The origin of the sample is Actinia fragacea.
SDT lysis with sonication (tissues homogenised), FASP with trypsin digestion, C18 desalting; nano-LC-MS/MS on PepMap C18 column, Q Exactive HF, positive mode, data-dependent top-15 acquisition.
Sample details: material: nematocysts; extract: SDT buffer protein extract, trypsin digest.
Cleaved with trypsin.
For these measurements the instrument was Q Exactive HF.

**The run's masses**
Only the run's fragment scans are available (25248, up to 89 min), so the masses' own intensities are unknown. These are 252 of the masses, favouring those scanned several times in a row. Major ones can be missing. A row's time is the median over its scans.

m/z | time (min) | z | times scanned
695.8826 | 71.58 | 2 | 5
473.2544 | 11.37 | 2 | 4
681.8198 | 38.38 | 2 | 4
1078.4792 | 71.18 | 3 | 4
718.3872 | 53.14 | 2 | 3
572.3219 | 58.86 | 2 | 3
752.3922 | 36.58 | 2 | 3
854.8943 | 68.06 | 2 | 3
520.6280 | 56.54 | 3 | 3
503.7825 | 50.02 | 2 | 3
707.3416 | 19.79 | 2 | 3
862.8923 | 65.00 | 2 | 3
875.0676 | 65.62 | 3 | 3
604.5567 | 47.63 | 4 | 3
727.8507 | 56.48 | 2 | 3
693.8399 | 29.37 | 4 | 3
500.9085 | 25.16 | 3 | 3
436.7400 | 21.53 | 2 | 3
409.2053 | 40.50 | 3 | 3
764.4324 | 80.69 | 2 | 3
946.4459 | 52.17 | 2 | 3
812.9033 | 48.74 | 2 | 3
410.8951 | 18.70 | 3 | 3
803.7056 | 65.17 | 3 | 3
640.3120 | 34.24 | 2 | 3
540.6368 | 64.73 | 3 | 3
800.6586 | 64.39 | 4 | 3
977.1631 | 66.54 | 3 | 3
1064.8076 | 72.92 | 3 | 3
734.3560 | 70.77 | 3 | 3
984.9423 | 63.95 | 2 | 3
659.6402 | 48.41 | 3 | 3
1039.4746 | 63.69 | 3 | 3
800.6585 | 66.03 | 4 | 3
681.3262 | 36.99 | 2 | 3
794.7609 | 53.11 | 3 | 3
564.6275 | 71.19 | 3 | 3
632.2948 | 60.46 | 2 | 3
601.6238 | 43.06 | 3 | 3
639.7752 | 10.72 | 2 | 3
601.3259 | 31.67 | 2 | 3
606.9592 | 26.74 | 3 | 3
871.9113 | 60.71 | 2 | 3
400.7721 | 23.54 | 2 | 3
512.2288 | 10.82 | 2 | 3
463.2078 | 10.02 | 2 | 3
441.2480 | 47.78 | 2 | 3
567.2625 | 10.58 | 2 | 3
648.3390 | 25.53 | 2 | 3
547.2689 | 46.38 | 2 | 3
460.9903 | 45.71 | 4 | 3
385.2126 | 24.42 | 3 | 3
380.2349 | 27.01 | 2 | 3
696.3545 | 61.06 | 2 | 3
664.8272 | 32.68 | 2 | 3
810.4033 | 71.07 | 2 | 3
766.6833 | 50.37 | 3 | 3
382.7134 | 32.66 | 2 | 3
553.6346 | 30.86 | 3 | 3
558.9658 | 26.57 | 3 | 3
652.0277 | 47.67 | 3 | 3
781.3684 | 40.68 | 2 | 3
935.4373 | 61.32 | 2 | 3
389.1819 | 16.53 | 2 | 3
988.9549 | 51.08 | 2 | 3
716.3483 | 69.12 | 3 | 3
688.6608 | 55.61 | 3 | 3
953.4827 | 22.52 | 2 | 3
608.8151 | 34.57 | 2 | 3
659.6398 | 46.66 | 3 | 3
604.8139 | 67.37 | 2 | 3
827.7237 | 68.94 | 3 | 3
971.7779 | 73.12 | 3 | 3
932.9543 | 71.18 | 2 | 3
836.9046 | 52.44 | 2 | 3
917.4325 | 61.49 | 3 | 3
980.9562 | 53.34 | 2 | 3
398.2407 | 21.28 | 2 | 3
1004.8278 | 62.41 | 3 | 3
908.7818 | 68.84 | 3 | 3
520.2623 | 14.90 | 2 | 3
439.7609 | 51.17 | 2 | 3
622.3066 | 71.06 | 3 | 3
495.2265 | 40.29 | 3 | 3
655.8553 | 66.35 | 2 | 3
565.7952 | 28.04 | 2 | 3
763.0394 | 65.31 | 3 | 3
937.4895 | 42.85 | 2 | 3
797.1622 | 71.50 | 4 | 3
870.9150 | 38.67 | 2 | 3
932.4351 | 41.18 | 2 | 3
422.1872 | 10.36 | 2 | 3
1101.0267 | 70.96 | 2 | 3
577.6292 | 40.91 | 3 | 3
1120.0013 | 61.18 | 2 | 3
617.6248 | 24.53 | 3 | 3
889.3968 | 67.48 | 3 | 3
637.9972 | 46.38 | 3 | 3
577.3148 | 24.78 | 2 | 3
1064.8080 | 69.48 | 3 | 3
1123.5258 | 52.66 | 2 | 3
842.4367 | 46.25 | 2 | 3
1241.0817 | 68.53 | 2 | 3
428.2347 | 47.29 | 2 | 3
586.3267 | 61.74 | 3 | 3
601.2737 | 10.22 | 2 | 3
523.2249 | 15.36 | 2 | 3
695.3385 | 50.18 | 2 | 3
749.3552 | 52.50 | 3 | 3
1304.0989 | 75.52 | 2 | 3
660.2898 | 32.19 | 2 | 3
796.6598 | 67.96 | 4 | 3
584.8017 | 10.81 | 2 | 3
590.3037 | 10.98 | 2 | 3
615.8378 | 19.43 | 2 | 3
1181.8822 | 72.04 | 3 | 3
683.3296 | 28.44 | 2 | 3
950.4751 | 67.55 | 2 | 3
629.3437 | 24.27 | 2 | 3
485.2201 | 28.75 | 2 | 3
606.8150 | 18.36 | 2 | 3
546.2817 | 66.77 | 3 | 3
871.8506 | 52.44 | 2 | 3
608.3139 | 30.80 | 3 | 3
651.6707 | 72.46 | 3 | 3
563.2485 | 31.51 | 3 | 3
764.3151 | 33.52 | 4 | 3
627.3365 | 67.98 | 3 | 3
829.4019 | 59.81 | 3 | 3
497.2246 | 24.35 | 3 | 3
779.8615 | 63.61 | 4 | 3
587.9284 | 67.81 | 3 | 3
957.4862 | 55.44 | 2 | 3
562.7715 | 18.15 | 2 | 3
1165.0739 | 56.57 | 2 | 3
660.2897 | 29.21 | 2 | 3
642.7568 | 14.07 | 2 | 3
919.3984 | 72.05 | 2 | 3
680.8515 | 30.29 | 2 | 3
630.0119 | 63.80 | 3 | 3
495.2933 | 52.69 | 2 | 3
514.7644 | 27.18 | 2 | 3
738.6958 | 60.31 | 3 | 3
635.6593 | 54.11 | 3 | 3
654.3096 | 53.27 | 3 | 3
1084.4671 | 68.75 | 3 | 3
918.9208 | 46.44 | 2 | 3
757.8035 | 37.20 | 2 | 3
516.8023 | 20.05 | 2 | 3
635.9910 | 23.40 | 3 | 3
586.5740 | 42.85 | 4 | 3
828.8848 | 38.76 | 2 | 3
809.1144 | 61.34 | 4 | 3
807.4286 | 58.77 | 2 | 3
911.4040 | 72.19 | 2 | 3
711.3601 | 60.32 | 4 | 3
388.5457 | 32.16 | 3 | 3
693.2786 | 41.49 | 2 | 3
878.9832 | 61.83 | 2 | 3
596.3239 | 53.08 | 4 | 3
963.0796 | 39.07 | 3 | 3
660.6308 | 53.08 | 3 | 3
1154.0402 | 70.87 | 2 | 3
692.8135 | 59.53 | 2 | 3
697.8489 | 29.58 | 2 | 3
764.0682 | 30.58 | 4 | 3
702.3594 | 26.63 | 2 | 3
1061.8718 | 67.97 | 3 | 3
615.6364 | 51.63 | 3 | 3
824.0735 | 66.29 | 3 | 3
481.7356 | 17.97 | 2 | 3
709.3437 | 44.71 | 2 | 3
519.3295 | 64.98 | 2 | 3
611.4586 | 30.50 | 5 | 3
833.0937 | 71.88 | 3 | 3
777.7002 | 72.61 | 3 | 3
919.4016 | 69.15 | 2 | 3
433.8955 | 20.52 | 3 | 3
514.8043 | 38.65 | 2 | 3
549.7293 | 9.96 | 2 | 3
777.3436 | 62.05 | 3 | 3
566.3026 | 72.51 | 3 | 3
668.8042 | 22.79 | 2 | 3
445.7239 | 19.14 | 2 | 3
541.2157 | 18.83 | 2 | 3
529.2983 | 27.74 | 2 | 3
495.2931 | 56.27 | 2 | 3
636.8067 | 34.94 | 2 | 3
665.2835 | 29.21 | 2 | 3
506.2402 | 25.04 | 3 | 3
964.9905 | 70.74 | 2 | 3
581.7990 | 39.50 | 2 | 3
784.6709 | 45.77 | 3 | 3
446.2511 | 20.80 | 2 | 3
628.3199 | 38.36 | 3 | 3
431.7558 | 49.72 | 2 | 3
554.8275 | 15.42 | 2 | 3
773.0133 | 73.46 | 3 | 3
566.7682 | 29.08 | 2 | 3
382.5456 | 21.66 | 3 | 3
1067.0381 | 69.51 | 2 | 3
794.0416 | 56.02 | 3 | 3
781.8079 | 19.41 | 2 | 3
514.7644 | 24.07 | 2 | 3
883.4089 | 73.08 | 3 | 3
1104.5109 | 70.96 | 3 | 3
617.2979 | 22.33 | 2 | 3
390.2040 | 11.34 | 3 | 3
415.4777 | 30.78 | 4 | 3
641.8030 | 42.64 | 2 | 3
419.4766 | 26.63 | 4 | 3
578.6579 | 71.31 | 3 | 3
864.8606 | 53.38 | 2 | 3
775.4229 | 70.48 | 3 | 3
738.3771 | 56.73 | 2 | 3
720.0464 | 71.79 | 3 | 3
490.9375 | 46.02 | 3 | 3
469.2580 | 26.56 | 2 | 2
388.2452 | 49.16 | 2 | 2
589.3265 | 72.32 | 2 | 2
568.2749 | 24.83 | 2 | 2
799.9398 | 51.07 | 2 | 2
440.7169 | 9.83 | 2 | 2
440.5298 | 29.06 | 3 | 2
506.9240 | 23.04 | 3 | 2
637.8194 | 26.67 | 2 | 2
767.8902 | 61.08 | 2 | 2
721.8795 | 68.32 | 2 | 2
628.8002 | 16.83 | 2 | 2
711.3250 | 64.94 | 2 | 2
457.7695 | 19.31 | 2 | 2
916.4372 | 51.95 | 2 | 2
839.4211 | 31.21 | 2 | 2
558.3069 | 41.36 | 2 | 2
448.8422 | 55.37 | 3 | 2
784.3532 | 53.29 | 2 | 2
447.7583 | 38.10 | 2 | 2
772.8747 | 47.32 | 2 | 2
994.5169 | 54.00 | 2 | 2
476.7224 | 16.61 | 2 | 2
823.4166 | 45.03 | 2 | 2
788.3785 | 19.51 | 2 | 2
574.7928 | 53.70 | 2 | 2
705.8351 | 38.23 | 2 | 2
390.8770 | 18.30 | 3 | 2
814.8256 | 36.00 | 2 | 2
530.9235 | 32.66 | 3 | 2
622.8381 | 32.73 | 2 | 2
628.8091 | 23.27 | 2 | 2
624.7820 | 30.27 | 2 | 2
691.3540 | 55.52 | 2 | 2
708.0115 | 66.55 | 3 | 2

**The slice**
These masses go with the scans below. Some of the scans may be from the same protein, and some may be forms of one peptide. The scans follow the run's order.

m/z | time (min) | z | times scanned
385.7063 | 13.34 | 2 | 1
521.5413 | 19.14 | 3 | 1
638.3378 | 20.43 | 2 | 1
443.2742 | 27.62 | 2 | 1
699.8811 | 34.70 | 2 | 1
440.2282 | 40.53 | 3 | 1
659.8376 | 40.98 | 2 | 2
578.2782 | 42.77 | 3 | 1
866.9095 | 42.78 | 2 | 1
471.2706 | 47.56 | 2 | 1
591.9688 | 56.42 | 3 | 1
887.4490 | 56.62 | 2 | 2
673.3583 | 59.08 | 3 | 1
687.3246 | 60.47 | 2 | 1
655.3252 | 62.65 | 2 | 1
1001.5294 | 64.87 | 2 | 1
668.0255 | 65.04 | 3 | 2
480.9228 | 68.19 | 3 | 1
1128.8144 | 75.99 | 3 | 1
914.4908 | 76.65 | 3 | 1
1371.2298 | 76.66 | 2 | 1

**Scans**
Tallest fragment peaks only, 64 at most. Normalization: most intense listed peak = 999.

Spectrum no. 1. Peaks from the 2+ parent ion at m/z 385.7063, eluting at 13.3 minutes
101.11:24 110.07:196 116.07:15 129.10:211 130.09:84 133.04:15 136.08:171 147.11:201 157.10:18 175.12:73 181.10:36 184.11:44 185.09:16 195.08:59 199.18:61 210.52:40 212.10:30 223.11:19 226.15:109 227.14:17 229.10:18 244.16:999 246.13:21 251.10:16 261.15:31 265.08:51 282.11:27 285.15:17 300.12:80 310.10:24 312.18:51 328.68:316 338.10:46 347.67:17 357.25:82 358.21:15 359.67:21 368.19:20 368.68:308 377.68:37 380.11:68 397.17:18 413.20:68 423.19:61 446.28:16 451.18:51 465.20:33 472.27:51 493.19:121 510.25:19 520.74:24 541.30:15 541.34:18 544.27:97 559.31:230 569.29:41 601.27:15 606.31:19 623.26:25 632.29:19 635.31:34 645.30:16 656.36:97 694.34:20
Fragment ions: 147.11 -> y(1), 244.16 -> y(2), 357.25 -> y(3), 472.27 -> y(4), 559.31 -> y(5), 656.36 -> y(6), 328.68 -> y(6)^2+, 212.10 -> b(2), 129.10 -> y(1)-H2O, 130.09 -> y(1)-NH3, 226.15 -> y(2)-H2O, 227.14 -> y(2)-NH3, 541.30 -> y(5)-H2O, 195.08 -> b(2)-NH3, 282.11 -> b(3)-NH3, 184.11 -> a(2), 157.10 -> int(PS-CO), 185.09 -> int(PS), 300.12 -> int(PSD), 413.20 -> int(PSDL), 510.25 -> int(PSDLP), 101.11 -> immonium K
Leading candidate: NPSDLPK - 99%
From: Translation elongation factor 2-like (LOC116294198, A0A6P8HY58, Actinia tenebrosa)

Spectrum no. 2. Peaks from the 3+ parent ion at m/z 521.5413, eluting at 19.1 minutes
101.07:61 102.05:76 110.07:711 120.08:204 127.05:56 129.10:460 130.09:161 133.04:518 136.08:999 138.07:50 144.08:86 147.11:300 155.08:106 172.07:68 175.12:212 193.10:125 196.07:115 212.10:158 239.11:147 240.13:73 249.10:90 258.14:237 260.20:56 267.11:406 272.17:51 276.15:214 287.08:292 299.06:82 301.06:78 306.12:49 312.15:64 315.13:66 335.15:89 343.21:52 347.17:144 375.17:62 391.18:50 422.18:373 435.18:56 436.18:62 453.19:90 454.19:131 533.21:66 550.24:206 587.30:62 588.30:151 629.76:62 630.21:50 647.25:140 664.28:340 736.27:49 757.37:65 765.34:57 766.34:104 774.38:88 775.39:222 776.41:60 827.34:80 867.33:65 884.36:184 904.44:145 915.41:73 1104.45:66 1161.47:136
Fragment ions: nothing assigned
Leading candidate: not identified

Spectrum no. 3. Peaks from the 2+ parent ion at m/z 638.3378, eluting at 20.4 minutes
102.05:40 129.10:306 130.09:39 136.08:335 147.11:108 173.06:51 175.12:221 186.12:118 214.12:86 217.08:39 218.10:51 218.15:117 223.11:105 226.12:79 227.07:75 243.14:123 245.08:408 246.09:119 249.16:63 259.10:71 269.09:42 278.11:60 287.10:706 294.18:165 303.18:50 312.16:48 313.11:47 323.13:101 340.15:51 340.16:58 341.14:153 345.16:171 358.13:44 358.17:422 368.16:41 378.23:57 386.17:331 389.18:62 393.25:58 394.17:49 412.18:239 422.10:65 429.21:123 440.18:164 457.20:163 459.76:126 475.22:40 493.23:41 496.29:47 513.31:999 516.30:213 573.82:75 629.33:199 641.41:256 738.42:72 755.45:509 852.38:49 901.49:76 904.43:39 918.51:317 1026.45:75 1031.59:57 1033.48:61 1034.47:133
Fragment ions: 175.12 -> y(1), 303.18 -> y(2), 513.31 -> y(4), 641.41 -> y(5), 755.45 -> y(6), 378.23 -> y(6)^2+, 918.51 -> y(7), 459.76 -> y(7)^2+, 1031.59 -> y(8), 516.30 -> y(8)^2+, 573.82 -> y(9)^2+, 245.08 -> b(2), 496.29 -> y(4)-NH3, 738.42 -> y(6)-NH3, 901.49 -> y(7)-NH3, 227.07 -> b(2)-H2O, 340.15 -> b(3)-H2O, 102.05 -> a(1), 217.08 -> a(2), 629.33 -> precursor-H2O^2+, 243.14 -> int(NK), 278.11 -> int(YN), 136.08 -> immonium Y
Leading candidate: EDLYNKPIQR - 99%
From: Translation elongation factor 2-like (LOC116294198, A0A6P8HY58, Actinia tenebrosa)

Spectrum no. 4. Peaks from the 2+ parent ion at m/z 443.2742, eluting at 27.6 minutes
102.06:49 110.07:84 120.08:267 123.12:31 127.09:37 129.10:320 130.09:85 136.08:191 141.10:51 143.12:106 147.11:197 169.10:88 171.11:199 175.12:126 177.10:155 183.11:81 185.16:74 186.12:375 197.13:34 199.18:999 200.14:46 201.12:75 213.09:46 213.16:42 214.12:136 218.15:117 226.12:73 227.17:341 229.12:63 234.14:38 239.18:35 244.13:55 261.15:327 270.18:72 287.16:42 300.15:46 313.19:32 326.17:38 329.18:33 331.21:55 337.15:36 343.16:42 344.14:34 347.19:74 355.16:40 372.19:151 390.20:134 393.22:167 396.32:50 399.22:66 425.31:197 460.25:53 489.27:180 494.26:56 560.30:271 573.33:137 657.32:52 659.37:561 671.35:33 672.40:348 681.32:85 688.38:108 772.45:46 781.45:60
Fragment ions: 147.11 -> y(1), 261.15 -> y(2), 390.20 -> y(3), 489.27 -> y(4), 560.30 -> y(5), 659.37 -> y(6), 772.45 -> y(7), 227.17 -> b(2), 129.10 -> y(1)-H2O, 130.09 -> y(1)-NH3, 244.13 -> y(2)-NH3, 372.19 -> y(3)-H2O, 199.18 -> a(2), 143.12 -> int(VA-CO), 171.11 -> int(VA), 185.16 -> int(IV-CO), 201.12 -> int(VE-CO), 213.16 -> int(IV), 229.12 -> int(VE), 270.18 -> int(VAV), 300.15 -> int(AVE), 343.16 -> int(VEN), 399.22 -> int(VAVE), 102.06 -> immonium E
Leading candidate: LIVAVENK - 99%
From: L-2-hydroxyglutarate dehydrogenase, mitochondrial (LOC116302724, A0A6P8INK2, Actinia tenebrosa)

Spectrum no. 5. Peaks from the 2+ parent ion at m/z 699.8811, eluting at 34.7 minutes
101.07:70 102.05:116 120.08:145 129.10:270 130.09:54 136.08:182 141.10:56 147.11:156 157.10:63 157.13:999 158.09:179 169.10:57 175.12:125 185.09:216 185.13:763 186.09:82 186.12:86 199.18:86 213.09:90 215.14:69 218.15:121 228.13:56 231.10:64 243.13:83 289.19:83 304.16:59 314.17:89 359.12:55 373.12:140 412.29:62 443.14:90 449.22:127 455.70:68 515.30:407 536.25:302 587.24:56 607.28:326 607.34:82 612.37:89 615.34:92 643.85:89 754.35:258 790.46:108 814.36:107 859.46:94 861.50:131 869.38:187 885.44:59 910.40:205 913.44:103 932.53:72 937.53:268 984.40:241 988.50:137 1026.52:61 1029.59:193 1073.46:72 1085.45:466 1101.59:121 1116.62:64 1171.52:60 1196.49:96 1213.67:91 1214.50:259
Fragment ions: 147.11 -> y(1), 218.15 -> y(2), 790.46 -> y(8), 861.50 -> y(9), 932.53 -> y(10), 1029.59 -> y(11), 515.30 -> y(11)^2+, 1116.62 -> y(12), 1213.67 -> y(13), 607.34 -> y(13)^2+, 186.09 -> b(2), 129.10 -> y(1)-H2O, 130.09 -> y(1)-NH3, 449.22 -> b(5)-H2O, 158.09 -> a(2)
Leading candidate: NAPSPAATSSLAIAK - 99%
From: L-2-hydroxyglutarate dehydrogenase, mitochondrial (LOC116302724, A0A6P8INK2, Actinia tenebrosa)
Looks chimeric with: IGKLENQIDTLR, charge 2, m/z 700.40; its peaks: 175.12 -> y(1), 412.29 -> b(4), 859.46 -> y(7), 988.50 -> y(8), 1101.59 -> y(9)

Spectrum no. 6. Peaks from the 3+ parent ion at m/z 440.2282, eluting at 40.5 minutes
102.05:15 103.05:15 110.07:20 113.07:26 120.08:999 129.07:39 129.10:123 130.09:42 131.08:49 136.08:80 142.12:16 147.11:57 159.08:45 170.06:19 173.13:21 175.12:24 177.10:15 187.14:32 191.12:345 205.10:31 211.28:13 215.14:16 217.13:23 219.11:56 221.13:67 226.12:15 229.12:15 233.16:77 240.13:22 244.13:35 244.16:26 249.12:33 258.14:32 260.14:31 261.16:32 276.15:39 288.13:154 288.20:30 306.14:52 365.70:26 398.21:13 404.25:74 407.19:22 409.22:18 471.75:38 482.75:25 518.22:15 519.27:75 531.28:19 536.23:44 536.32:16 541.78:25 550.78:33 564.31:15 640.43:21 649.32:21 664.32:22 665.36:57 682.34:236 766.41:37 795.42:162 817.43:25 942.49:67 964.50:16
Fragment ions: 147.11 -> y(1), 276.15 -> y(2), 404.25 -> y(3), 519.27 -> y(4), 260.14 -> y(4)^2+, 682.34 -> y(5), 795.42 -> y(6), 398.21 -> y(6)^2+, 942.49 -> y(7), 471.75 -> y(7)^2+, 550.78 -> y(9)^2+, 219.11 -> b(2), 129.10 -> y(1)-H2O, 130.09 -> y(1)-NH3, 258.14 -> y(2)-H2O, 664.32 -> y(5)-H2O, 541.78 -> y(9)-H2O^2+, 191.12 -> a(2), 131.08 -> int(GT-CO), 159.08 -> int(GT), 177.10 -> int(FG-CO), 205.10 -> int(FG), 221.13 -> int(TF-CO), 233.16 -> int(FL-CO), 244.13 -> int(DK), 249.12 -> int(TF), 261.16 -> int(FL), 288.13 -> int(FGT-H2O), 306.14 -> int(FGT), 407.19 -> int(YDK), 536.23 -> int(YDKE), 102.05 -> immonium E, 120.08 -> immonium F, 136.08 -> immonium Y
Leading candidate: AFGTFLYDKEK - 99%
From: Sodium/potassium-transporting ATPase subunit beta-1-like (LOC116291650, A0A6P8HFV6, Actinia tenebrosa)

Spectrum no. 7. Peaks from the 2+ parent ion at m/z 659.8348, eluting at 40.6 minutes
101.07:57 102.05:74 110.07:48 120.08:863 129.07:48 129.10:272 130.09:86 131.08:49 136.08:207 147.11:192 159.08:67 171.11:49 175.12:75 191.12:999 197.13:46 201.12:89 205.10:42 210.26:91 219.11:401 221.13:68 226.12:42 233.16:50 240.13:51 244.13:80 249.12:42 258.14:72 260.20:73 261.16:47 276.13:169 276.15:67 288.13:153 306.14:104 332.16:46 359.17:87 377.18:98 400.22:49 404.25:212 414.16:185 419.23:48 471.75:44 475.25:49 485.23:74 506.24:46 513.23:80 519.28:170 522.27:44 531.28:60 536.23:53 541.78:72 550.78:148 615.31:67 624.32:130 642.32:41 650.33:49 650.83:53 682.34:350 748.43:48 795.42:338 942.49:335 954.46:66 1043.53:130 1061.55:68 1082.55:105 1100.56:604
Same neutral mass as scan 6, in a different charge state and at about the same time. Shared peaks include that scan's y(2), y(3), y(4), y(5), y(6), y(7), y(7)^2+ and y(9)^2+.
Fragment ions: 147.11 -> y(1), 276.15 -> y(2), 404.25 -> y(3), 519.28 -> y(4), 682.34 -> y(5), 795.42 -> y(6), 942.49 -> y(7), 471.75 -> y(7)^2+, 1100.56 -> y(9), 550.78 -> y(9)^2+, 624.32 -> y(10)^2+, 219.11 -> b(2), 276.13 -> b(3), 377.18 -> b(4), 129.10 -> y(1)-H2O, 130.09 -> y(1)-NH3, 258.14 -> y(2)-H2O, 1082.55 -> y(9)-H2O, 541.78 -> y(9)-H2O^2+, 615.31 -> y(10)-H2O^2+, 359.17 -> b(4)-H2O, 506.24 -> b(5)-H2O, 191.12 -> a(2), 650.83 -> precursor-H2O^2+, 131.08 -> int(GT-CO), 159.08 -> int(GT), 205.10 -> int(FG), 221.13 -> int(TF-CO), 233.16 -> int(FL-CO), 244.13 -> int(DK), 249.12 -> int(TF), 261.16 -> int(FL), 288.13 -> int(FGT-H2O), 306.14 -> int(FGT), 419.23 -> int(GTFL), 536.23 -> int(YDKE), 102.05 -> immonium E, 120.08 -> immonium F, 136.08 -> immonium Y
Leading candidate: AFGTFLYDKEK - 99%
From: Sodium/potassium-transporting ATPase subunit beta-1-like (LOC116291650, A0A6P8HFV6, Actinia tenebrosa)

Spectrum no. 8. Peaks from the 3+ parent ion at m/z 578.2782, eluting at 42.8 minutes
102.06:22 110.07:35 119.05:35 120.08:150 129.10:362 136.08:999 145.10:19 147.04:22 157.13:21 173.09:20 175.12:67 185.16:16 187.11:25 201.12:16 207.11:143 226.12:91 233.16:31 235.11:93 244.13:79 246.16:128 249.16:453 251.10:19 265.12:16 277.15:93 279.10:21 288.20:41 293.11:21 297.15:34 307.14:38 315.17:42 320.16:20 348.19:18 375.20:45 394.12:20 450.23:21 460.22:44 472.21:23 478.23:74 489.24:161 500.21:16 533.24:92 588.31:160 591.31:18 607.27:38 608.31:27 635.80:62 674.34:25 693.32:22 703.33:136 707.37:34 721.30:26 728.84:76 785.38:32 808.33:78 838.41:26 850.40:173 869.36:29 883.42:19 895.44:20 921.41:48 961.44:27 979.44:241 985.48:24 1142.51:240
Fragment ions: 175.12 -> y(1), 246.16 -> y(2), 375.20 -> y(3), 489.24 -> y(4), 588.31 -> y(5), 703.33 -> y(6), 850.40 -> y(7), 979.44 -> y(8), 1142.51 -> y(9), 635.80 -> y(10)^2+, 693.32 -> y(11)^2+, 728.84 -> y(12)^2+, 785.38 -> y(13)^2+, 277.15 -> b(2), 348.19 -> b(3), 591.31 -> b(5), 883.42 -> b(7), 472.21 -> y(4)-NH3, 961.44 -> y(8)-H2O, 249.16 -> a(2), 244.13 -> int(DK), 265.12 -> int(YQ[Deamidated]-CO), 293.11 -> int(YQ[Deamidated]), 315.17 -> int(ADK), 478.23 -> int(ADKY), 102.06 -> immonium E, 120.08 -> immonium F, 136.08 -> immonium Y
Leading candidate: YLADKYQ[Deamidated]FDVNEAR - 99%
From: Translation elongation factor 2-like (LOC116294198, A0A6P8HY58, Actinia tenebrosa)

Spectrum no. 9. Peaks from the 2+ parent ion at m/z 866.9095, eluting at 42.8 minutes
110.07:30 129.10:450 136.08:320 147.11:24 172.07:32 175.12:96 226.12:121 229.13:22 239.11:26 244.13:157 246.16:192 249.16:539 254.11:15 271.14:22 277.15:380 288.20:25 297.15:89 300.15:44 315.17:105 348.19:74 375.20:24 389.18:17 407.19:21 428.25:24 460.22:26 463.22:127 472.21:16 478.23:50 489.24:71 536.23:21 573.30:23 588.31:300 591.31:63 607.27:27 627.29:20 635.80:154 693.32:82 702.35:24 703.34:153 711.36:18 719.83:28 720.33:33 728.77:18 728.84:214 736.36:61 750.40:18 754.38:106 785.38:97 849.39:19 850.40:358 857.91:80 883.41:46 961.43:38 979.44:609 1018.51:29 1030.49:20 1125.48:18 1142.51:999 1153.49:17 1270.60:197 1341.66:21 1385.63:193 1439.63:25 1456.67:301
Same neutral mass as scan 8, at another charge and at about the same time. Shared peaks include that scan's y(6), y(7), y(8), y(9), y(10)^2+, y(11)^2+, y(12)^2+ and y(13)^2+.
Fragment ions: 175.12 -> y(1), 246.16 -> y(2), 375.20 -> y(3), 489.24 -> y(4), 588.31 -> y(5), 703.34 -> y(6), 850.40 -> y(7), 979.44 -> y(8), 1142.51 -> y(9), 1270.60 -> y(10), 635.80 -> y(10)^2+, 1385.63 -> y(11), 693.32 -> y(11)^2+, 1456.67 -> y(12), 728.84 -> y(12)^2+, 785.38 -> y(13)^2+, 277.15 -> b(2), 348.19 -> b(3), 463.22 -> b(4), 591.31 -> b(5), 754.38 -> b(6), 883.41 -> b(7), 1030.49 -> b(8), 229.13 -> y(2)-NH3, 472.21 -> y(4)-NH3, 961.43 -> y(8)-H2O, 1125.48 -> y(9)-NH3, 627.29 -> y(10)-NH3^2+, 1439.63 -> y(12)-NH3, 719.83 -> y(12)-H2O^2+, 573.30 -> b(5)-H2O, 736.36 -> b(6)-H2O, 249.16 -> a(2), 857.91 -> precursor-H2O^2+, 244.13 -> int(DK), 300.15 -> int(LAD), 315.17 -> int(ADK), 407.19 -> int(DKY), 428.25 -> int(LADK), 478.23 -> int(ADKY), 536.23 -> int(DKYQ[Deamidated]), 136.08 -> immonium Y, 720.33 -> y(12)-H2O^2+ M+1
Leading candidate: YLADKYQ[Deamidated]FDVNEAR - 99%
From: Translation elongation factor 2-like (LOC116294198, A0A6P8HY58, Actinia tenebrosa)

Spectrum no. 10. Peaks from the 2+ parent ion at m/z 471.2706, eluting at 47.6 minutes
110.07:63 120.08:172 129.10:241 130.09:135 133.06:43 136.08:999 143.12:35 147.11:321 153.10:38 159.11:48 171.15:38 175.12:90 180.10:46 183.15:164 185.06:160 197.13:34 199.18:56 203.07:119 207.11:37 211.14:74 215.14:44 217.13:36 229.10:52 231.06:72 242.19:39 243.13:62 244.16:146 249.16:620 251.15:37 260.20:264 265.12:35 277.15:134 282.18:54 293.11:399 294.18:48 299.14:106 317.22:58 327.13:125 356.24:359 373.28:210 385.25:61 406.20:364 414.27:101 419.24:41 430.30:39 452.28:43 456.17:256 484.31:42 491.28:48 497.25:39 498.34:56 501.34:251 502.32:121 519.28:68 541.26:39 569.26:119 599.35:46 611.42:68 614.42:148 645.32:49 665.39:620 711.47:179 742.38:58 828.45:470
Fragment ions: 147.11 -> y(1), 260.20 -> y(2), 317.22 -> y(3), 430.30 -> y(4), 501.34 -> y(5), 614.42 -> y(6), 711.47 -> y(7), 356.24 -> y(7)^2+, 231.06 -> b(2), 129.10 -> y(1)-H2O, 130.09 -> y(1)-NH3, 242.19 -> y(2)-H2O, 484.31 -> y(5)-NH3, 203.07 -> a(2), 282.18 -> int(PIA), 452.28 -> int(PIALG)
Leading candidate: DDPIALGIK - 99%
From: Translation elongation factor 2-like (LOC116294198, A0A6P8HY58, Actinia tenebrosa)
Looks chimeric with: IYYELLK, charge 2, m/z 471.27; its peaks: 277.15 -> b(2), 373.28 -> y(3), 502.32 -> y(4), 569.26 -> b(4), 665.39 -> y(5), 828.45 -> y(6)

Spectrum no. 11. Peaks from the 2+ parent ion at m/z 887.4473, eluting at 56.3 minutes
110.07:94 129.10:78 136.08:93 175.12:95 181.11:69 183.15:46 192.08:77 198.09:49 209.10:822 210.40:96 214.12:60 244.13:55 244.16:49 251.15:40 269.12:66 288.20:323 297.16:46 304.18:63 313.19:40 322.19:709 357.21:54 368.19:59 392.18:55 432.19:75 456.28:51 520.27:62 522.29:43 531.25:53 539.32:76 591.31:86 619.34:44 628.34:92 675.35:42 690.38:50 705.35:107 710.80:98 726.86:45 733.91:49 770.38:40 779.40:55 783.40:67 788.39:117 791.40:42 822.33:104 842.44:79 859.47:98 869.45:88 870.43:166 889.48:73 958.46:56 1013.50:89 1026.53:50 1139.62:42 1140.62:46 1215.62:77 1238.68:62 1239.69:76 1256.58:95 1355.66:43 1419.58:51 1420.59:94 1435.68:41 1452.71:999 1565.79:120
Fragment ions: 175.12 -> y(1), 288.20 -> y(2), 779.40 -> y(7), 1013.50 -> y(9), 1256.58 -> y(11), 1355.66 -> y(12), 1452.71 -> y(13), 726.86 -> y(13)^2+, 1565.79 -> y(14), 783.40 -> y(14)^2+, 209.10 -> b(2), 322.19 -> b(3), 705.35 -> y(6)-NH3, 1435.68 -> y(13)-NH3, 304.18 -> b(3)-H2O, 181.11 -> a(2), 214.12 -> int(VN), 251.15 -> int(HL), 110.07 -> immonium H
Leading candidate: AHLPVNESFGFTADLR - 99%
From: Translation elongation factor 2-like (LOC116294198, A0A6P8HY58, Actinia tenebrosa)

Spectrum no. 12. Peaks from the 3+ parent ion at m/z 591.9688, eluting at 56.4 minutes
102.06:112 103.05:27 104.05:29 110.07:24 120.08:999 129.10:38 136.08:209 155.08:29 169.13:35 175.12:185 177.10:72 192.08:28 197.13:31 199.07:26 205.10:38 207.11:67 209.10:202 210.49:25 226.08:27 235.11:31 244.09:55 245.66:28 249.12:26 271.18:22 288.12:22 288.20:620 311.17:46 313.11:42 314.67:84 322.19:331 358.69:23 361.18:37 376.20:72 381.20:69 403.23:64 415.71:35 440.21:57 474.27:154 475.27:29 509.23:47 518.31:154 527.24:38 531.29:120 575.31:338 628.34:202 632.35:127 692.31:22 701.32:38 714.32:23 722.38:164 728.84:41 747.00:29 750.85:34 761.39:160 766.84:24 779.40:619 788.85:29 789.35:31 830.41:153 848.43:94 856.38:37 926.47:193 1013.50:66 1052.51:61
Same neutral mass as scan 11, in a different charge state and at about the same time. Recurring here: that scan's b(2), b(3), y(1), y(2), y(7) and y(9).
Fragment ions: 175.12 -> y(1), 288.20 -> y(2), 403.23 -> y(3), 474.27 -> y(4), 575.31 -> y(5), 722.38 -> y(6), 779.40 -> y(7), 926.47 -> y(8), 1013.50 -> y(9), 209.10 -> b(2), 322.19 -> b(3), 518.31 -> b(5), 632.35 -> b(6), 761.39 -> b(7), 381.20 -> b(7)^2+, 848.43 -> b(8), 1052.51 -> b(10), 271.18 -> y(2)-NH3, 830.41 -> b(8)-H2O, 415.71 -> b(8)-H2O^2+, 169.13 -> int(PV-CO), 177.10 -> int(FG-CO), 197.13 -> int(PV), 205.10 -> int(FG), 207.11 -> int(SF-CO), 226.08 -> int(NE-H2O), 235.11 -> int(SF), 244.09 -> int(NE), 249.12 -> int(FT), 288.12 -> int(TAD), 311.17 -> int(PVN), 440.21 -> int(PVNE), 527.24 -> int(PVNES), 102.06 -> immonium E, 110.07 -> immonium H, 120.08 -> immonium F
Leading candidate: AHLPVNESFGFTADLR - 99%
From: Translation elongation factor 2-like (LOC116294198, A0A6P8HY58, Actinia tenebrosa)

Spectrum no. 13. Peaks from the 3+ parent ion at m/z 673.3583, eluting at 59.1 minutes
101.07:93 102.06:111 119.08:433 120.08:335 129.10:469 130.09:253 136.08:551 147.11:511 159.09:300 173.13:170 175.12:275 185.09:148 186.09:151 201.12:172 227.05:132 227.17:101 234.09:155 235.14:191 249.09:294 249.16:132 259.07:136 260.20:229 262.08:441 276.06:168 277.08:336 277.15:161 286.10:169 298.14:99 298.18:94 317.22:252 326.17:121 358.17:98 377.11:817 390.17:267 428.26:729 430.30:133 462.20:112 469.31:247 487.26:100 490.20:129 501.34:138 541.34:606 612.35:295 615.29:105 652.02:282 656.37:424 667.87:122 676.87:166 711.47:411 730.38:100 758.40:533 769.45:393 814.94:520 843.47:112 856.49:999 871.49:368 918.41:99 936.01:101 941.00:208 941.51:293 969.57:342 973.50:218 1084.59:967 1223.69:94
Compared with scan 10, the neutral mass is about 1076.53 Da heavier. Shared peaks include that scan's y(1), y(2), y(3), y(4), y(5) and y(7).
Fragment ions: 147.11 -> y(1), 260.20 -> y(2), 317.22 -> y(3), 430.30 -> y(4), 501.34 -> y(5), 711.47 -> y(7), 1223.69 -> y(12), 612.35 -> y(12)^2+, 676.87 -> y(13)^2+, 758.40 -> y(14)^2+, 814.94 -> y(15)^2+, 871.49 -> y(16)^2+, 936.01 -> y(17)^2+, 277.08 -> b(2), 390.17 -> b(3), 129.10 -> y(1)-H2O, 130.09 -> y(1)-NH3, 667.87 -> y(13)-H2O^2+, 259.07 -> b(2)-H2O, 326.17 -> b(3)-CH4SO, 249.09 -> a(2), 652.02 -> precursor-CH4SO^3+, 102.06 -> immonium E, 136.08 -> immonium Y
Leading candidate: M[Oxidation]ELLYEGPKDDPIALGIK - 99%
From: Translation elongation factor 2-like (LOC116294198, A0A6P8HY58, Actinia tenebrosa)

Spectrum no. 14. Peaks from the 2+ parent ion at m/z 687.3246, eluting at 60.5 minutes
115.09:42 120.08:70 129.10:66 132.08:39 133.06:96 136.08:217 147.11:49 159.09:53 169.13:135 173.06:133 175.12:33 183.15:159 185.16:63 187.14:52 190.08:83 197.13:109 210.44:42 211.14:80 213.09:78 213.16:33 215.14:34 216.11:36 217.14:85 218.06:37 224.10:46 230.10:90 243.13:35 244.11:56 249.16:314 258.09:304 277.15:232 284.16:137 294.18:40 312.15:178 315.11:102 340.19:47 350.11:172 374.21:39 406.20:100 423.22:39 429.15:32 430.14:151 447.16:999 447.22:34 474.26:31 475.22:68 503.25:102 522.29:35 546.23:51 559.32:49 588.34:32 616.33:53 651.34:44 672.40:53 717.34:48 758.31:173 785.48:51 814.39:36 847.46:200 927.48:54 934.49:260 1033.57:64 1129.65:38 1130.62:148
Fragment ions: 133.06 -> y(1), 190.08 -> y(2), 350.11 -> y(3), 447.16 -> y(4), 546.23 -> y(5), 758.31 -> y(7), 277.15 -> b(2), 406.20 -> b(3), 503.25 -> b(4), 616.33 -> b(5), 927.48 -> b(8), 173.06 -> y(2)-NH3, 429.15 -> y(4)-H2O, 430.14 -> y(4)-NH3, 249.16 -> a(2), 588.34 -> a(5), 169.13 -> int(VP-CO), 183.15 -> int(PI-CO), 197.13 -> int(VP), 211.14 -> int(PI), 213.09 -> int(PD), 215.14 -> int(IE-CO), 218.06 -> int(C[Carbamidomethyl]G), 230.10 -> int(PC[Carbamidomethyl]-CO), 243.13 -> int(IE), 258.09 -> int(PC[Carbamidomethyl]), 312.15 -> int(PDV), 315.11 -> int(PC[Carbamidomethyl]G), 340.19 -> int(IEP), 423.22 -> int(PIPD), 522.29 -> int(PIPDV), 136.08 -> immonium Y
Leading candidate: YIEPIPDVPC[Carbamidomethyl]GN - 99%
From: Translation elongation factor 2-like (LOC116294198, A0A6P8HY58, Actinia tenebrosa)

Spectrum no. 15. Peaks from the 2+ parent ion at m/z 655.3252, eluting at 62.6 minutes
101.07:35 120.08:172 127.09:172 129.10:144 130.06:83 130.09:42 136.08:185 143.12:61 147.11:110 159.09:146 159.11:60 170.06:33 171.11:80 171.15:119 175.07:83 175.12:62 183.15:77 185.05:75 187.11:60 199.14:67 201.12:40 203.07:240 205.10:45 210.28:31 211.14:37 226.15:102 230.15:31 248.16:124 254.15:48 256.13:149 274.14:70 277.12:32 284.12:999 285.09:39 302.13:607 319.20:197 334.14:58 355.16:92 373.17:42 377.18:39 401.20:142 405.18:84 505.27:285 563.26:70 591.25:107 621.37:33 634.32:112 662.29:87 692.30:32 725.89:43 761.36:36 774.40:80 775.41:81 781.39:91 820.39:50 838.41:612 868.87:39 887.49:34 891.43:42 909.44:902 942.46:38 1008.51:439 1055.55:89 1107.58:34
Fragment ions: 147.11 -> y(1), 248.16 -> y(2), 319.20 -> y(3), 505.27 -> y(4), 634.32 -> y(5), 781.39 -> y(6), 838.41 -> y(7), 909.44 -> y(8), 1008.51 -> y(9), 1107.58 -> y(10), 203.07 -> b(2), 302.13 -> b(3), 401.20 -> b(4), 129.10 -> y(1)-H2O, 130.09 -> y(1)-NH3, 230.15 -> y(2)-H2O, 820.39 -> y(7)-H2O, 891.43 -> y(8)-H2O, 185.05 -> b(2)-H2O, 284.12 -> b(3)-H2O, 175.07 -> a(2), 274.14 -> a(3), 143.12 -> int(VA-CO), 159.11 -> int(SV-CO), 171.11 -> int(VA), 171.15 -> int(VV-CO), 187.11 -> int(SV), 199.14 -> int(VV), 205.10 -> int(GF), 277.12 -> int(FE), 334.14 -> int(GFE), 405.18 -> int(AGFE), 120.08 -> immonium F, 159.09 -> immonium W
Leading candidate: DSVVAGFEWATK - 99%
From: Translation elongation factor 2-like (LOC116294198, A0A6P8HY58, Actinia tenebrosa)

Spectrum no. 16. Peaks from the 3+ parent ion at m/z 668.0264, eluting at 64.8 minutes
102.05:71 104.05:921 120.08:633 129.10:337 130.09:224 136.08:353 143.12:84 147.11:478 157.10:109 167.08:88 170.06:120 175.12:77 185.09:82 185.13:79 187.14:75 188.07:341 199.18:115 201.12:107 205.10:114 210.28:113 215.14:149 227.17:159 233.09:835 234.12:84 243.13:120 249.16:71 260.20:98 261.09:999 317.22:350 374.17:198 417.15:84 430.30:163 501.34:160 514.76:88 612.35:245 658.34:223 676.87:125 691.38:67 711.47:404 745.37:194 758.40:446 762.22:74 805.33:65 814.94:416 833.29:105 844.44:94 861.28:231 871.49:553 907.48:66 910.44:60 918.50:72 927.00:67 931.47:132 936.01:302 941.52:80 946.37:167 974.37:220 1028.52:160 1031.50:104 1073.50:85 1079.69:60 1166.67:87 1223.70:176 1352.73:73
Against scan 13, this peptide measures about 16.00 Da lighter. Shared peaks include that scan's y(7), y(12), y(12)^2+, y(13)^2+, y(14)^2+, y(15)^2+, y(16)^2+ and y(17)^2+. Moved by the same mass: that scan's b(2) to 261.09, b(3) to 374.17.
Fragment ions: 147.11 -> y(1), 260.20 -> y(2), 317.22 -> y(3), 430.30 -> y(4), 501.34 -> y(5), 711.47 -> y(7), 941.52 -> y(9), 1166.67 -> y(11), 1223.70 -> y(12), 612.35 -> y(12)^2+, 1352.73 -> y(13), 676.87 -> y(13)^2+, 758.40 -> y(14)^2+, 814.94 -> y(15)^2+, 871.49 -> y(16)^2+, 936.01 -> y(17)^2+, 261.09 -> b(2), 374.17 -> b(3), 129.10 -> y(1)-H2O, 130.09 -> y(1)-NH3, 927.00 -> y(17)-H2O^2+, 233.09 -> a(2), 185.13 -> int(IA), 199.18 -> int(LL-CO), 215.14 -> int(EL-CO), 227.17 -> int(LL), 243.13 -> int(EL), 102.05 -> immonium E, 104.05 -> immonium M, 136.08 -> immonium Y
Leading candidate: MELLYEGPKDDPIALGIK - 99%
From: Translation elongation factor 2-like (LOC116294198, A0A6P8HY58, Actinia tenebrosa)

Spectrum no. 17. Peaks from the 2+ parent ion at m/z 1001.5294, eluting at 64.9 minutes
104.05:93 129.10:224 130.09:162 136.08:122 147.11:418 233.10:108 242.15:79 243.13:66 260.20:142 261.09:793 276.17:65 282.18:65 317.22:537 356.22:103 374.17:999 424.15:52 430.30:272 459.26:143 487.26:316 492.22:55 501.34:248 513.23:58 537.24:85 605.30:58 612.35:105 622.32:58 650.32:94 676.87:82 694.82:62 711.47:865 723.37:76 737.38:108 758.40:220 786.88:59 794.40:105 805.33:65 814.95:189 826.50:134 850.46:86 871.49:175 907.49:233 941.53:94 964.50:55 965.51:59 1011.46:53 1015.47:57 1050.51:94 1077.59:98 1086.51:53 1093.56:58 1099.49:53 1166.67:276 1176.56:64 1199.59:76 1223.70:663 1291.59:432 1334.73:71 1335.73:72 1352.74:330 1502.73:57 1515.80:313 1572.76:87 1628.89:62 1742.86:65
Same neutral mass as scan 16, at another charge and at about the same time. The peaks in common include scan 16's y(11), y(12), y(12)^2+, y(13), y(13)^2+, y(14)^2+, y(15)^2+ and y(16)^2+.
Fragment ions: 147.11 -> y(1), 260.20 -> y(2), 317.22 -> y(3), 430.30 -> y(4), 501.34 -> y(5), 711.47 -> y(7), 826.50 -> y(8), 941.53 -> y(9), 1166.67 -> y(11), 1223.70 -> y(12), 612.35 -> y(12)^2+, 1352.74 -> y(13), 676.87 -> y(13)^2+, 1515.80 -> y(14), 758.40 -> y(14)^2+, 1628.89 -> y(15), 814.95 -> y(15)^2+, 871.49 -> y(16)^2+, 261.09 -> b(2), 374.17 -> b(3), 487.26 -> b(4), 650.32 -> b(5), 1176.56 -> b(10), 1291.59 -> b(11), 694.82 -> b(12)^2+, 1572.76 -> b(14), 786.88 -> b(14)^2+, 1742.86 -> b(16), 129.10 -> y(1)-H2O, 130.09 -> y(1)-NH3, 1334.73 -> y(13)-H2O, 233.10 -> a(2), 459.26 -> a(4), 622.32 -> a(5), 242.15 -> int(ALG), 243.13 -> int(EL), 282.18 -> int(PIA), 356.22 -> int(ELL), 104.05 -> immonium M, 136.08 -> immonium Y, 1335.73 -> y(13)-H2O M+1
Leading candidate: MELLYEGPKDDPIALGIK - 99%
From: Translation elongation factor 2-like (LOC116294198, A0A6P8HY58, Actinia tenebrosa)

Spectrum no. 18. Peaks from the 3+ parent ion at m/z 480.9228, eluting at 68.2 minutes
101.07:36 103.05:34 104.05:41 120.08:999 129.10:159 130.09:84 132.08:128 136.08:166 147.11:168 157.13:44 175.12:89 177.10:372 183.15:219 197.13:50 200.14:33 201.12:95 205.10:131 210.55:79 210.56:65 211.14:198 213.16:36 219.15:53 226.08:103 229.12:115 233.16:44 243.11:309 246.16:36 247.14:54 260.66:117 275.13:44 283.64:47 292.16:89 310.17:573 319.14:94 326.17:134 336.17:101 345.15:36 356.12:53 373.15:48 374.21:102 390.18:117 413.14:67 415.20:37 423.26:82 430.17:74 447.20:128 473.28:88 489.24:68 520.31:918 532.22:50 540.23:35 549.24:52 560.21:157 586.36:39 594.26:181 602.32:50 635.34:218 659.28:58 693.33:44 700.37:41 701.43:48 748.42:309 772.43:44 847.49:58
Fragment ions: 147.11 -> y(1), 310.17 -> y(2), 423.26 -> y(3), 520.31 -> y(4), 260.66 -> y(4)^2+, 635.34 -> y(5), 748.42 -> y(6), 847.49 -> y(7), 205.10 -> b(2), 319.14 -> b(3), 447.20 -> b(4), 594.26 -> b(5), 693.33 -> b(6), 129.10 -> y(1)-H2O, 130.09 -> y(1)-NH3, 292.16 -> y(2)-H2O, 430.17 -> b(4)-NH3, 177.10 -> a(2), 183.15 -> int(PI-CO), 201.12 -> int(LD-CO), 211.14 -> int(PI), 213.16 -> int(VL), 219.15 -> int(FV-CO), 229.12 -> int(LD), 243.11 -> int(NQ), 247.14 -> int(FV), 326.17 -> int(LDP), 374.21 -> int(PIY), 390.18 -> int(FNQ), 489.24 -> int(DPIY), 101.07 -> immonium Q, 120.08 -> immonium F, 136.08 -> immonium Y
Leading candidate: GFNQFVLDPIYK - 99%
From: Translation elongation factor 2-like (LOC116294198, A0A6P8HY58, Actinia tenebrosa)

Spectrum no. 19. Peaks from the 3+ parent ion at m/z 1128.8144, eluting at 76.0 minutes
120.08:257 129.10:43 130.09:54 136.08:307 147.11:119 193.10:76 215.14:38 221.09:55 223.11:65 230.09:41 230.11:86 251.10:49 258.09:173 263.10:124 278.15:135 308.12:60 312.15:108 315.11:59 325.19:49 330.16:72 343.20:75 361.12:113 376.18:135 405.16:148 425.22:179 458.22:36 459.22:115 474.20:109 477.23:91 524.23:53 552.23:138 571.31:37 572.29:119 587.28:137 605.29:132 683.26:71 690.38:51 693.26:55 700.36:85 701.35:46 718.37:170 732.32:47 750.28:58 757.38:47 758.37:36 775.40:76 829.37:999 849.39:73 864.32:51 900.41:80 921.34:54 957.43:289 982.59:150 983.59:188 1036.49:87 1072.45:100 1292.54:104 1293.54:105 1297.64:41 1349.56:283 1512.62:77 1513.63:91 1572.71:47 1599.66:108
Fragment ions: 147.11 -> y(1), 278.15 -> y(2), 425.22 -> y(3), 572.29 -> y(4), 732.32 -> y(5), 829.37 -> y(6), 900.41 -> y(7), 957.43 -> y(8), 1072.45 -> y(9), 1292.54 -> y(11), 1349.56 -> y(12), 1512.62 -> y(13), 1599.66 -> y(14), 263.10 -> b(2), 376.18 -> b(3), 477.23 -> b(4), 605.29 -> b(5), 718.37 -> b(6), 775.40 -> b(7), 129.10 -> y(1)-H2O, 130.09 -> y(1)-NH3, 459.22 -> b(4)-H2O, 587.28 -> b(5)-H2O, 700.36 -> b(6)-H2O, 701.35 -> b(6)-NH3, 757.38 -> b(7)-H2O, 758.37 -> b(7)-NH3, 690.38 -> a(6), 193.10 -> int(YG-CO), 215.14 -> int(LT), 221.09 -> int(YG), 223.11 -> int(YS-CO), 230.09 -> int(PC[Carbamidomethyl]-CO), 230.11 -> int(TQ), 251.10 -> int(YS), 258.09 -> int(PC[Carbamidomethyl]), 308.12 -> int(SYG), 312.15 -> int(DLT-H2O), 315.11 -> int(GPC[Carbamidomethyl]), 325.19 -> int(LTQ-H2O), 330.16 -> int(DLT), 343.20 -> int(LTQ), 405.16 -> int(PC[Carbamidomethyl]F), 458.22 -> int(DLTQ), 552.23 -> int(PC[Carbamidomethyl]FF), 683.26 -> int(PC[Carbamidomethyl]FFM), 693.26 -> int(PC[Carbamidomethyl]YSNA), 120.08 -> immonium F, 136.08 -> immonium Y, 1293.54 -> y(11) M+1, 1513.63 -> y(13) M+1
Leading candidate: FDLTQLGPC[Carbamidomethyl]YSNANGFSYGYGDGAPC[Carbamidomethyl]FFMK - 99%
From: Sodium/potassium-transporting ATPase subunit beta-1-like (LOC116291650, A0A6P8HFV6, Actinia tenebrosa)

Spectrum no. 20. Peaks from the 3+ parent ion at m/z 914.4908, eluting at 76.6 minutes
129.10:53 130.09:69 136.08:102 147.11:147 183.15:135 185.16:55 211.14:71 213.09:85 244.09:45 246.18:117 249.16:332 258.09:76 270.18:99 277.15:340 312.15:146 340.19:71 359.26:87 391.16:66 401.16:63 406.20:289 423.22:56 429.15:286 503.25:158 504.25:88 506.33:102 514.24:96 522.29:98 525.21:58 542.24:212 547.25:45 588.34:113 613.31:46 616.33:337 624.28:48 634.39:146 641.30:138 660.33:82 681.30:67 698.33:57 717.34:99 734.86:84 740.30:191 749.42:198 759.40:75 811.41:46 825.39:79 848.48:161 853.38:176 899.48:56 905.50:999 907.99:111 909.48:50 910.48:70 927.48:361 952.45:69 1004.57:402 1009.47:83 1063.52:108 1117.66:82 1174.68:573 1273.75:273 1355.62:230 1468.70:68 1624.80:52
Relative to scan 14, the neutral mass is about 1367.82 Da heavier. Recurring here: that scan's b(2), b(3), b(4), b(5) and b(8).
Fragment ions: 147.11 -> y(1), 246.18 -> y(2), 359.26 -> y(3), 506.33 -> y(4), 634.39 -> y(5), 749.42 -> y(6), 848.48 -> y(7), 905.50 -> y(8), 1004.57 -> y(9), 1117.66 -> y(10), 1174.68 -> y(11), 1273.75 -> y(12), 907.99 -> y(17)^2+, 277.15 -> b(2), 406.20 -> b(3), 503.25 -> b(4), 616.33 -> b(5), 927.48 -> b(8), 1355.62 -> b(12), 1468.70 -> b(13), 1624.80 -> b(15), 129.10 -> y(1)-H2O, 130.09 -> y(1)-NH3, 899.48 -> y(17)-NH3^2+, 249.16 -> a(2), 588.34 -> a(5), 183.15 -> int(PI-CO), 211.14 -> int(PI), 213.09 -> int(PD), 244.09 -> int(DQ), 258.09 -> int(PC[Carbamidomethyl]), 270.18 -> int(IVG), 312.15 -> int(PDV), 340.19 -> int(IEP), 391.16 -> int(DQF), 423.22 -> int(PIPD), 429.15 -> int(PC[Carbamidomethyl]GN), 504.25 -> int(DQFL), 522.29 -> int(PIPDV), 542.24 -> int(PC[Carbamidomethyl]GNI), 641.30 -> int(PC[Carbamidomethyl]GNIV), 136.08 -> immonium Y
Leading candidate: YIEPIPDVPC[Carbamidomethyl]GNIVGLVGVDQFLVK - 99%
From: Translation elongation factor 2-like (LOC116294198, A0A6P8HY58, Actinia tenebrosa)

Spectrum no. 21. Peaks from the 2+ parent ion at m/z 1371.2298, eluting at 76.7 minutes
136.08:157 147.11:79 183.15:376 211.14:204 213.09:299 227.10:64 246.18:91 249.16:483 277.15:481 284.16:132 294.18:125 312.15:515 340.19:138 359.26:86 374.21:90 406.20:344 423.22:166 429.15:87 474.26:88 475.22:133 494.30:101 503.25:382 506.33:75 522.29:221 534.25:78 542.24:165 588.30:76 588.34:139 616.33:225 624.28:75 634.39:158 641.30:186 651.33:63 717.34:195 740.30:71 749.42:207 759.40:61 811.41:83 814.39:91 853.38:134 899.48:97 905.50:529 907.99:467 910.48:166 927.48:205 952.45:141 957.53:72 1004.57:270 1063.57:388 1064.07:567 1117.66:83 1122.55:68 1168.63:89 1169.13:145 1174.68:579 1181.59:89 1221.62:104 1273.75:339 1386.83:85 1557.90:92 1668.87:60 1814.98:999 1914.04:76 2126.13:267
The same neutral mass as scan 20, in a different charge state and at about the same time. The peaks in common include that scan's y(5), y(6), y(8), y(9), y(10), y(11), y(12) and y(17)^2+.
Fragment ions: 147.11 -> y(1), 246.18 -> y(2), 359.26 -> y(3), 506.33 -> y(4), 634.39 -> y(5), 749.42 -> y(6), 905.50 -> y(8), 1004.57 -> y(9), 1117.66 -> y(10), 1174.68 -> y(11), 1273.75 -> y(12), 1386.83 -> y(13), 1557.90 -> y(15), 1814.98 -> y(17), 907.99 -> y(17)^2+, 1914.04 -> y(18), 957.53 -> y(18)^2+, 2126.13 -> y(20), 1063.57 -> y(20)^2+, 1168.63 -> y(22)^2+, 277.15 -> b(2), 406.20 -> b(3), 503.25 -> b(4), 616.33 -> b(5), 927.48 -> b(8), 899.48 -> y(17)-NH3^2+, 249.16 -> a(2), 588.34 -> a(5), 183.15 -> int(PI-CO), 211.14 -> int(PI), 213.09 -> int(PD), 227.10 -> int(EP), 312.15 -> int(PDV), 340.19 -> int(IEP), 423.22 -> int(PIPD), 429.15 -> int(PC[Carbamidomethyl]GN), 522.29 -> int(PIPDV), 542.24 -> int(PC[Carbamidomethyl]GNI), 641.30 -> int(PC[Carbamidomethyl]GNIV), 136.08 -> immonium Y, 1064.07 -> y(20)^2+ M+1, 1169.13 -> y(22)^2+ M+1
Leading candidate: YIEPIPDVPC[Carbamidomethyl]GNIVGLVGVDQFLVK - 99%
From: Translation elongation factor 2-like (LOC116294198, A0A6P8HY58, Actinia tenebrosa)

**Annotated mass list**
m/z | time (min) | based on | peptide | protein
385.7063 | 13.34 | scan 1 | NPSDLPK | Translation elongation factor 2-like (A0A6P8HY58)
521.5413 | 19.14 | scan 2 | unassigned | -
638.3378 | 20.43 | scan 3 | EDLYNKPIQR | Translation elongation factor 2-like (A0A6P8HY58)
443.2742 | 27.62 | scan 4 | LIVAVENK | L-2-hydroxyglutarate dehydrogenase, mitochondrial (A0A6P8INK2)
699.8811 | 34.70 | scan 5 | NAPSPAATSSLAIAK | L-2-hydroxyglutarate dehydrogenase, mitochondrial (A0A6P8INK2)
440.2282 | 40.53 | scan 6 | AFGTFLYDKEK | Sodium/potassium-transporting ATPase subunit beta-1-like (A0A6P8HFV6)
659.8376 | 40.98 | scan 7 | AFGTFLYDKEK | Sodium/potassium-transporting ATPase subunit beta-1-like (A0A6P8HFV6)
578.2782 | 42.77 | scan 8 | YLADKYQ[Deamidated]FDVNEAR | Translation elongation factor 2-like (A0A6P8HY58)
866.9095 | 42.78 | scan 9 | YLADKYQ[Deamidated]FDVNEAR | Translation elongation factor 2-like (A0A6P8HY58)
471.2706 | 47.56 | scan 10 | DDPIALGIK | Translation elongation factor 2-like (A0A6P8HY58)
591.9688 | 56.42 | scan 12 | AHLPVNESFGFTADLR | Translation elongation factor 2-like (A0A6P8HY58)
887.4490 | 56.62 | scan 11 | AHLPVNESFGFTADLR | Translation elongation factor 2-like (A0A6P8HY58)
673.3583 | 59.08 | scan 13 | M[Oxidation]ELLYEGPKDDPIALGIK | Translation elongation factor 2-like (A0A6P8HY58)
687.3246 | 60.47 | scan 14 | YIEPIPDVPC[Carbamidomethyl]GN | Translation elongation factor 2-like (A0A6P8HY58)
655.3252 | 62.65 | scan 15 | DSVVAGFEWATK | Translation elongation factor 2-like (A0A6P8HY58)
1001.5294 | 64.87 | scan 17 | MELLYEGPKDDPIALGIK | Translation elongation factor 2-like (A0A6P8HY58)
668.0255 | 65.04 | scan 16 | MELLYEGPKDDPIALGIK | Translation elongation factor 2-like (A0A6P8HY58)
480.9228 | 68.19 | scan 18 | GFNQFVLDPIYK | Translation elongation factor 2-like (A0A6P8HY58)
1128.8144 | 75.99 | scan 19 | FDLTQLGPC[Carbamidomethyl]YSNANGFSYGYGDGAPC[Carbamidomethyl]FFMK | Sodium/potassium-transporting ATPase subunit beta-1-like (A0A6P8HFV6)
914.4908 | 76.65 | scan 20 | YIEPIPDVPC[Carbamidomethyl]GNIVGLVGVDQFLVK | Translation elongation factor 2-like (A0A6P8HY58)
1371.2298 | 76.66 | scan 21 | YIEPIPDVPC[Carbamidomethyl]GNIVGLVGVDQFLVK | Translation elongation factor 2-like (A0A6P8HY58)

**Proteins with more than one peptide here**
- Scans 1, 3, 8, 9, 10, 11, 12, 13, 14, 15, 16, 17, 18, 20 and 21: 10 peptides of Translation elongation factor 2-like (LOC116294198, A0A6P8HY58, Actinia tenebrosa). These scans cover residues 271-282, 352-369, 423-432, 440-464, 496-502, 617-630, 660-671 and 769-784 of its 841 residues.
- Scans 4 and 5: 2 peptides of L-2-hydroxyglutarate dehydrogenase, mitochondrial (LOC116302724, A0A6P8INK2, Actinia tenebrosa). These scans cover residues 132-139 and 434-448 of its 460 residues.
- Scans 6, 7 and 19: 2 peptides of Sodium/potassium-transporting ATPase subunit beta-1-like (LOC116291650, A0A6P8HFV6, Actinia tenebrosa). These scans cover residues 22-32 and 157-186 of its 281 residues.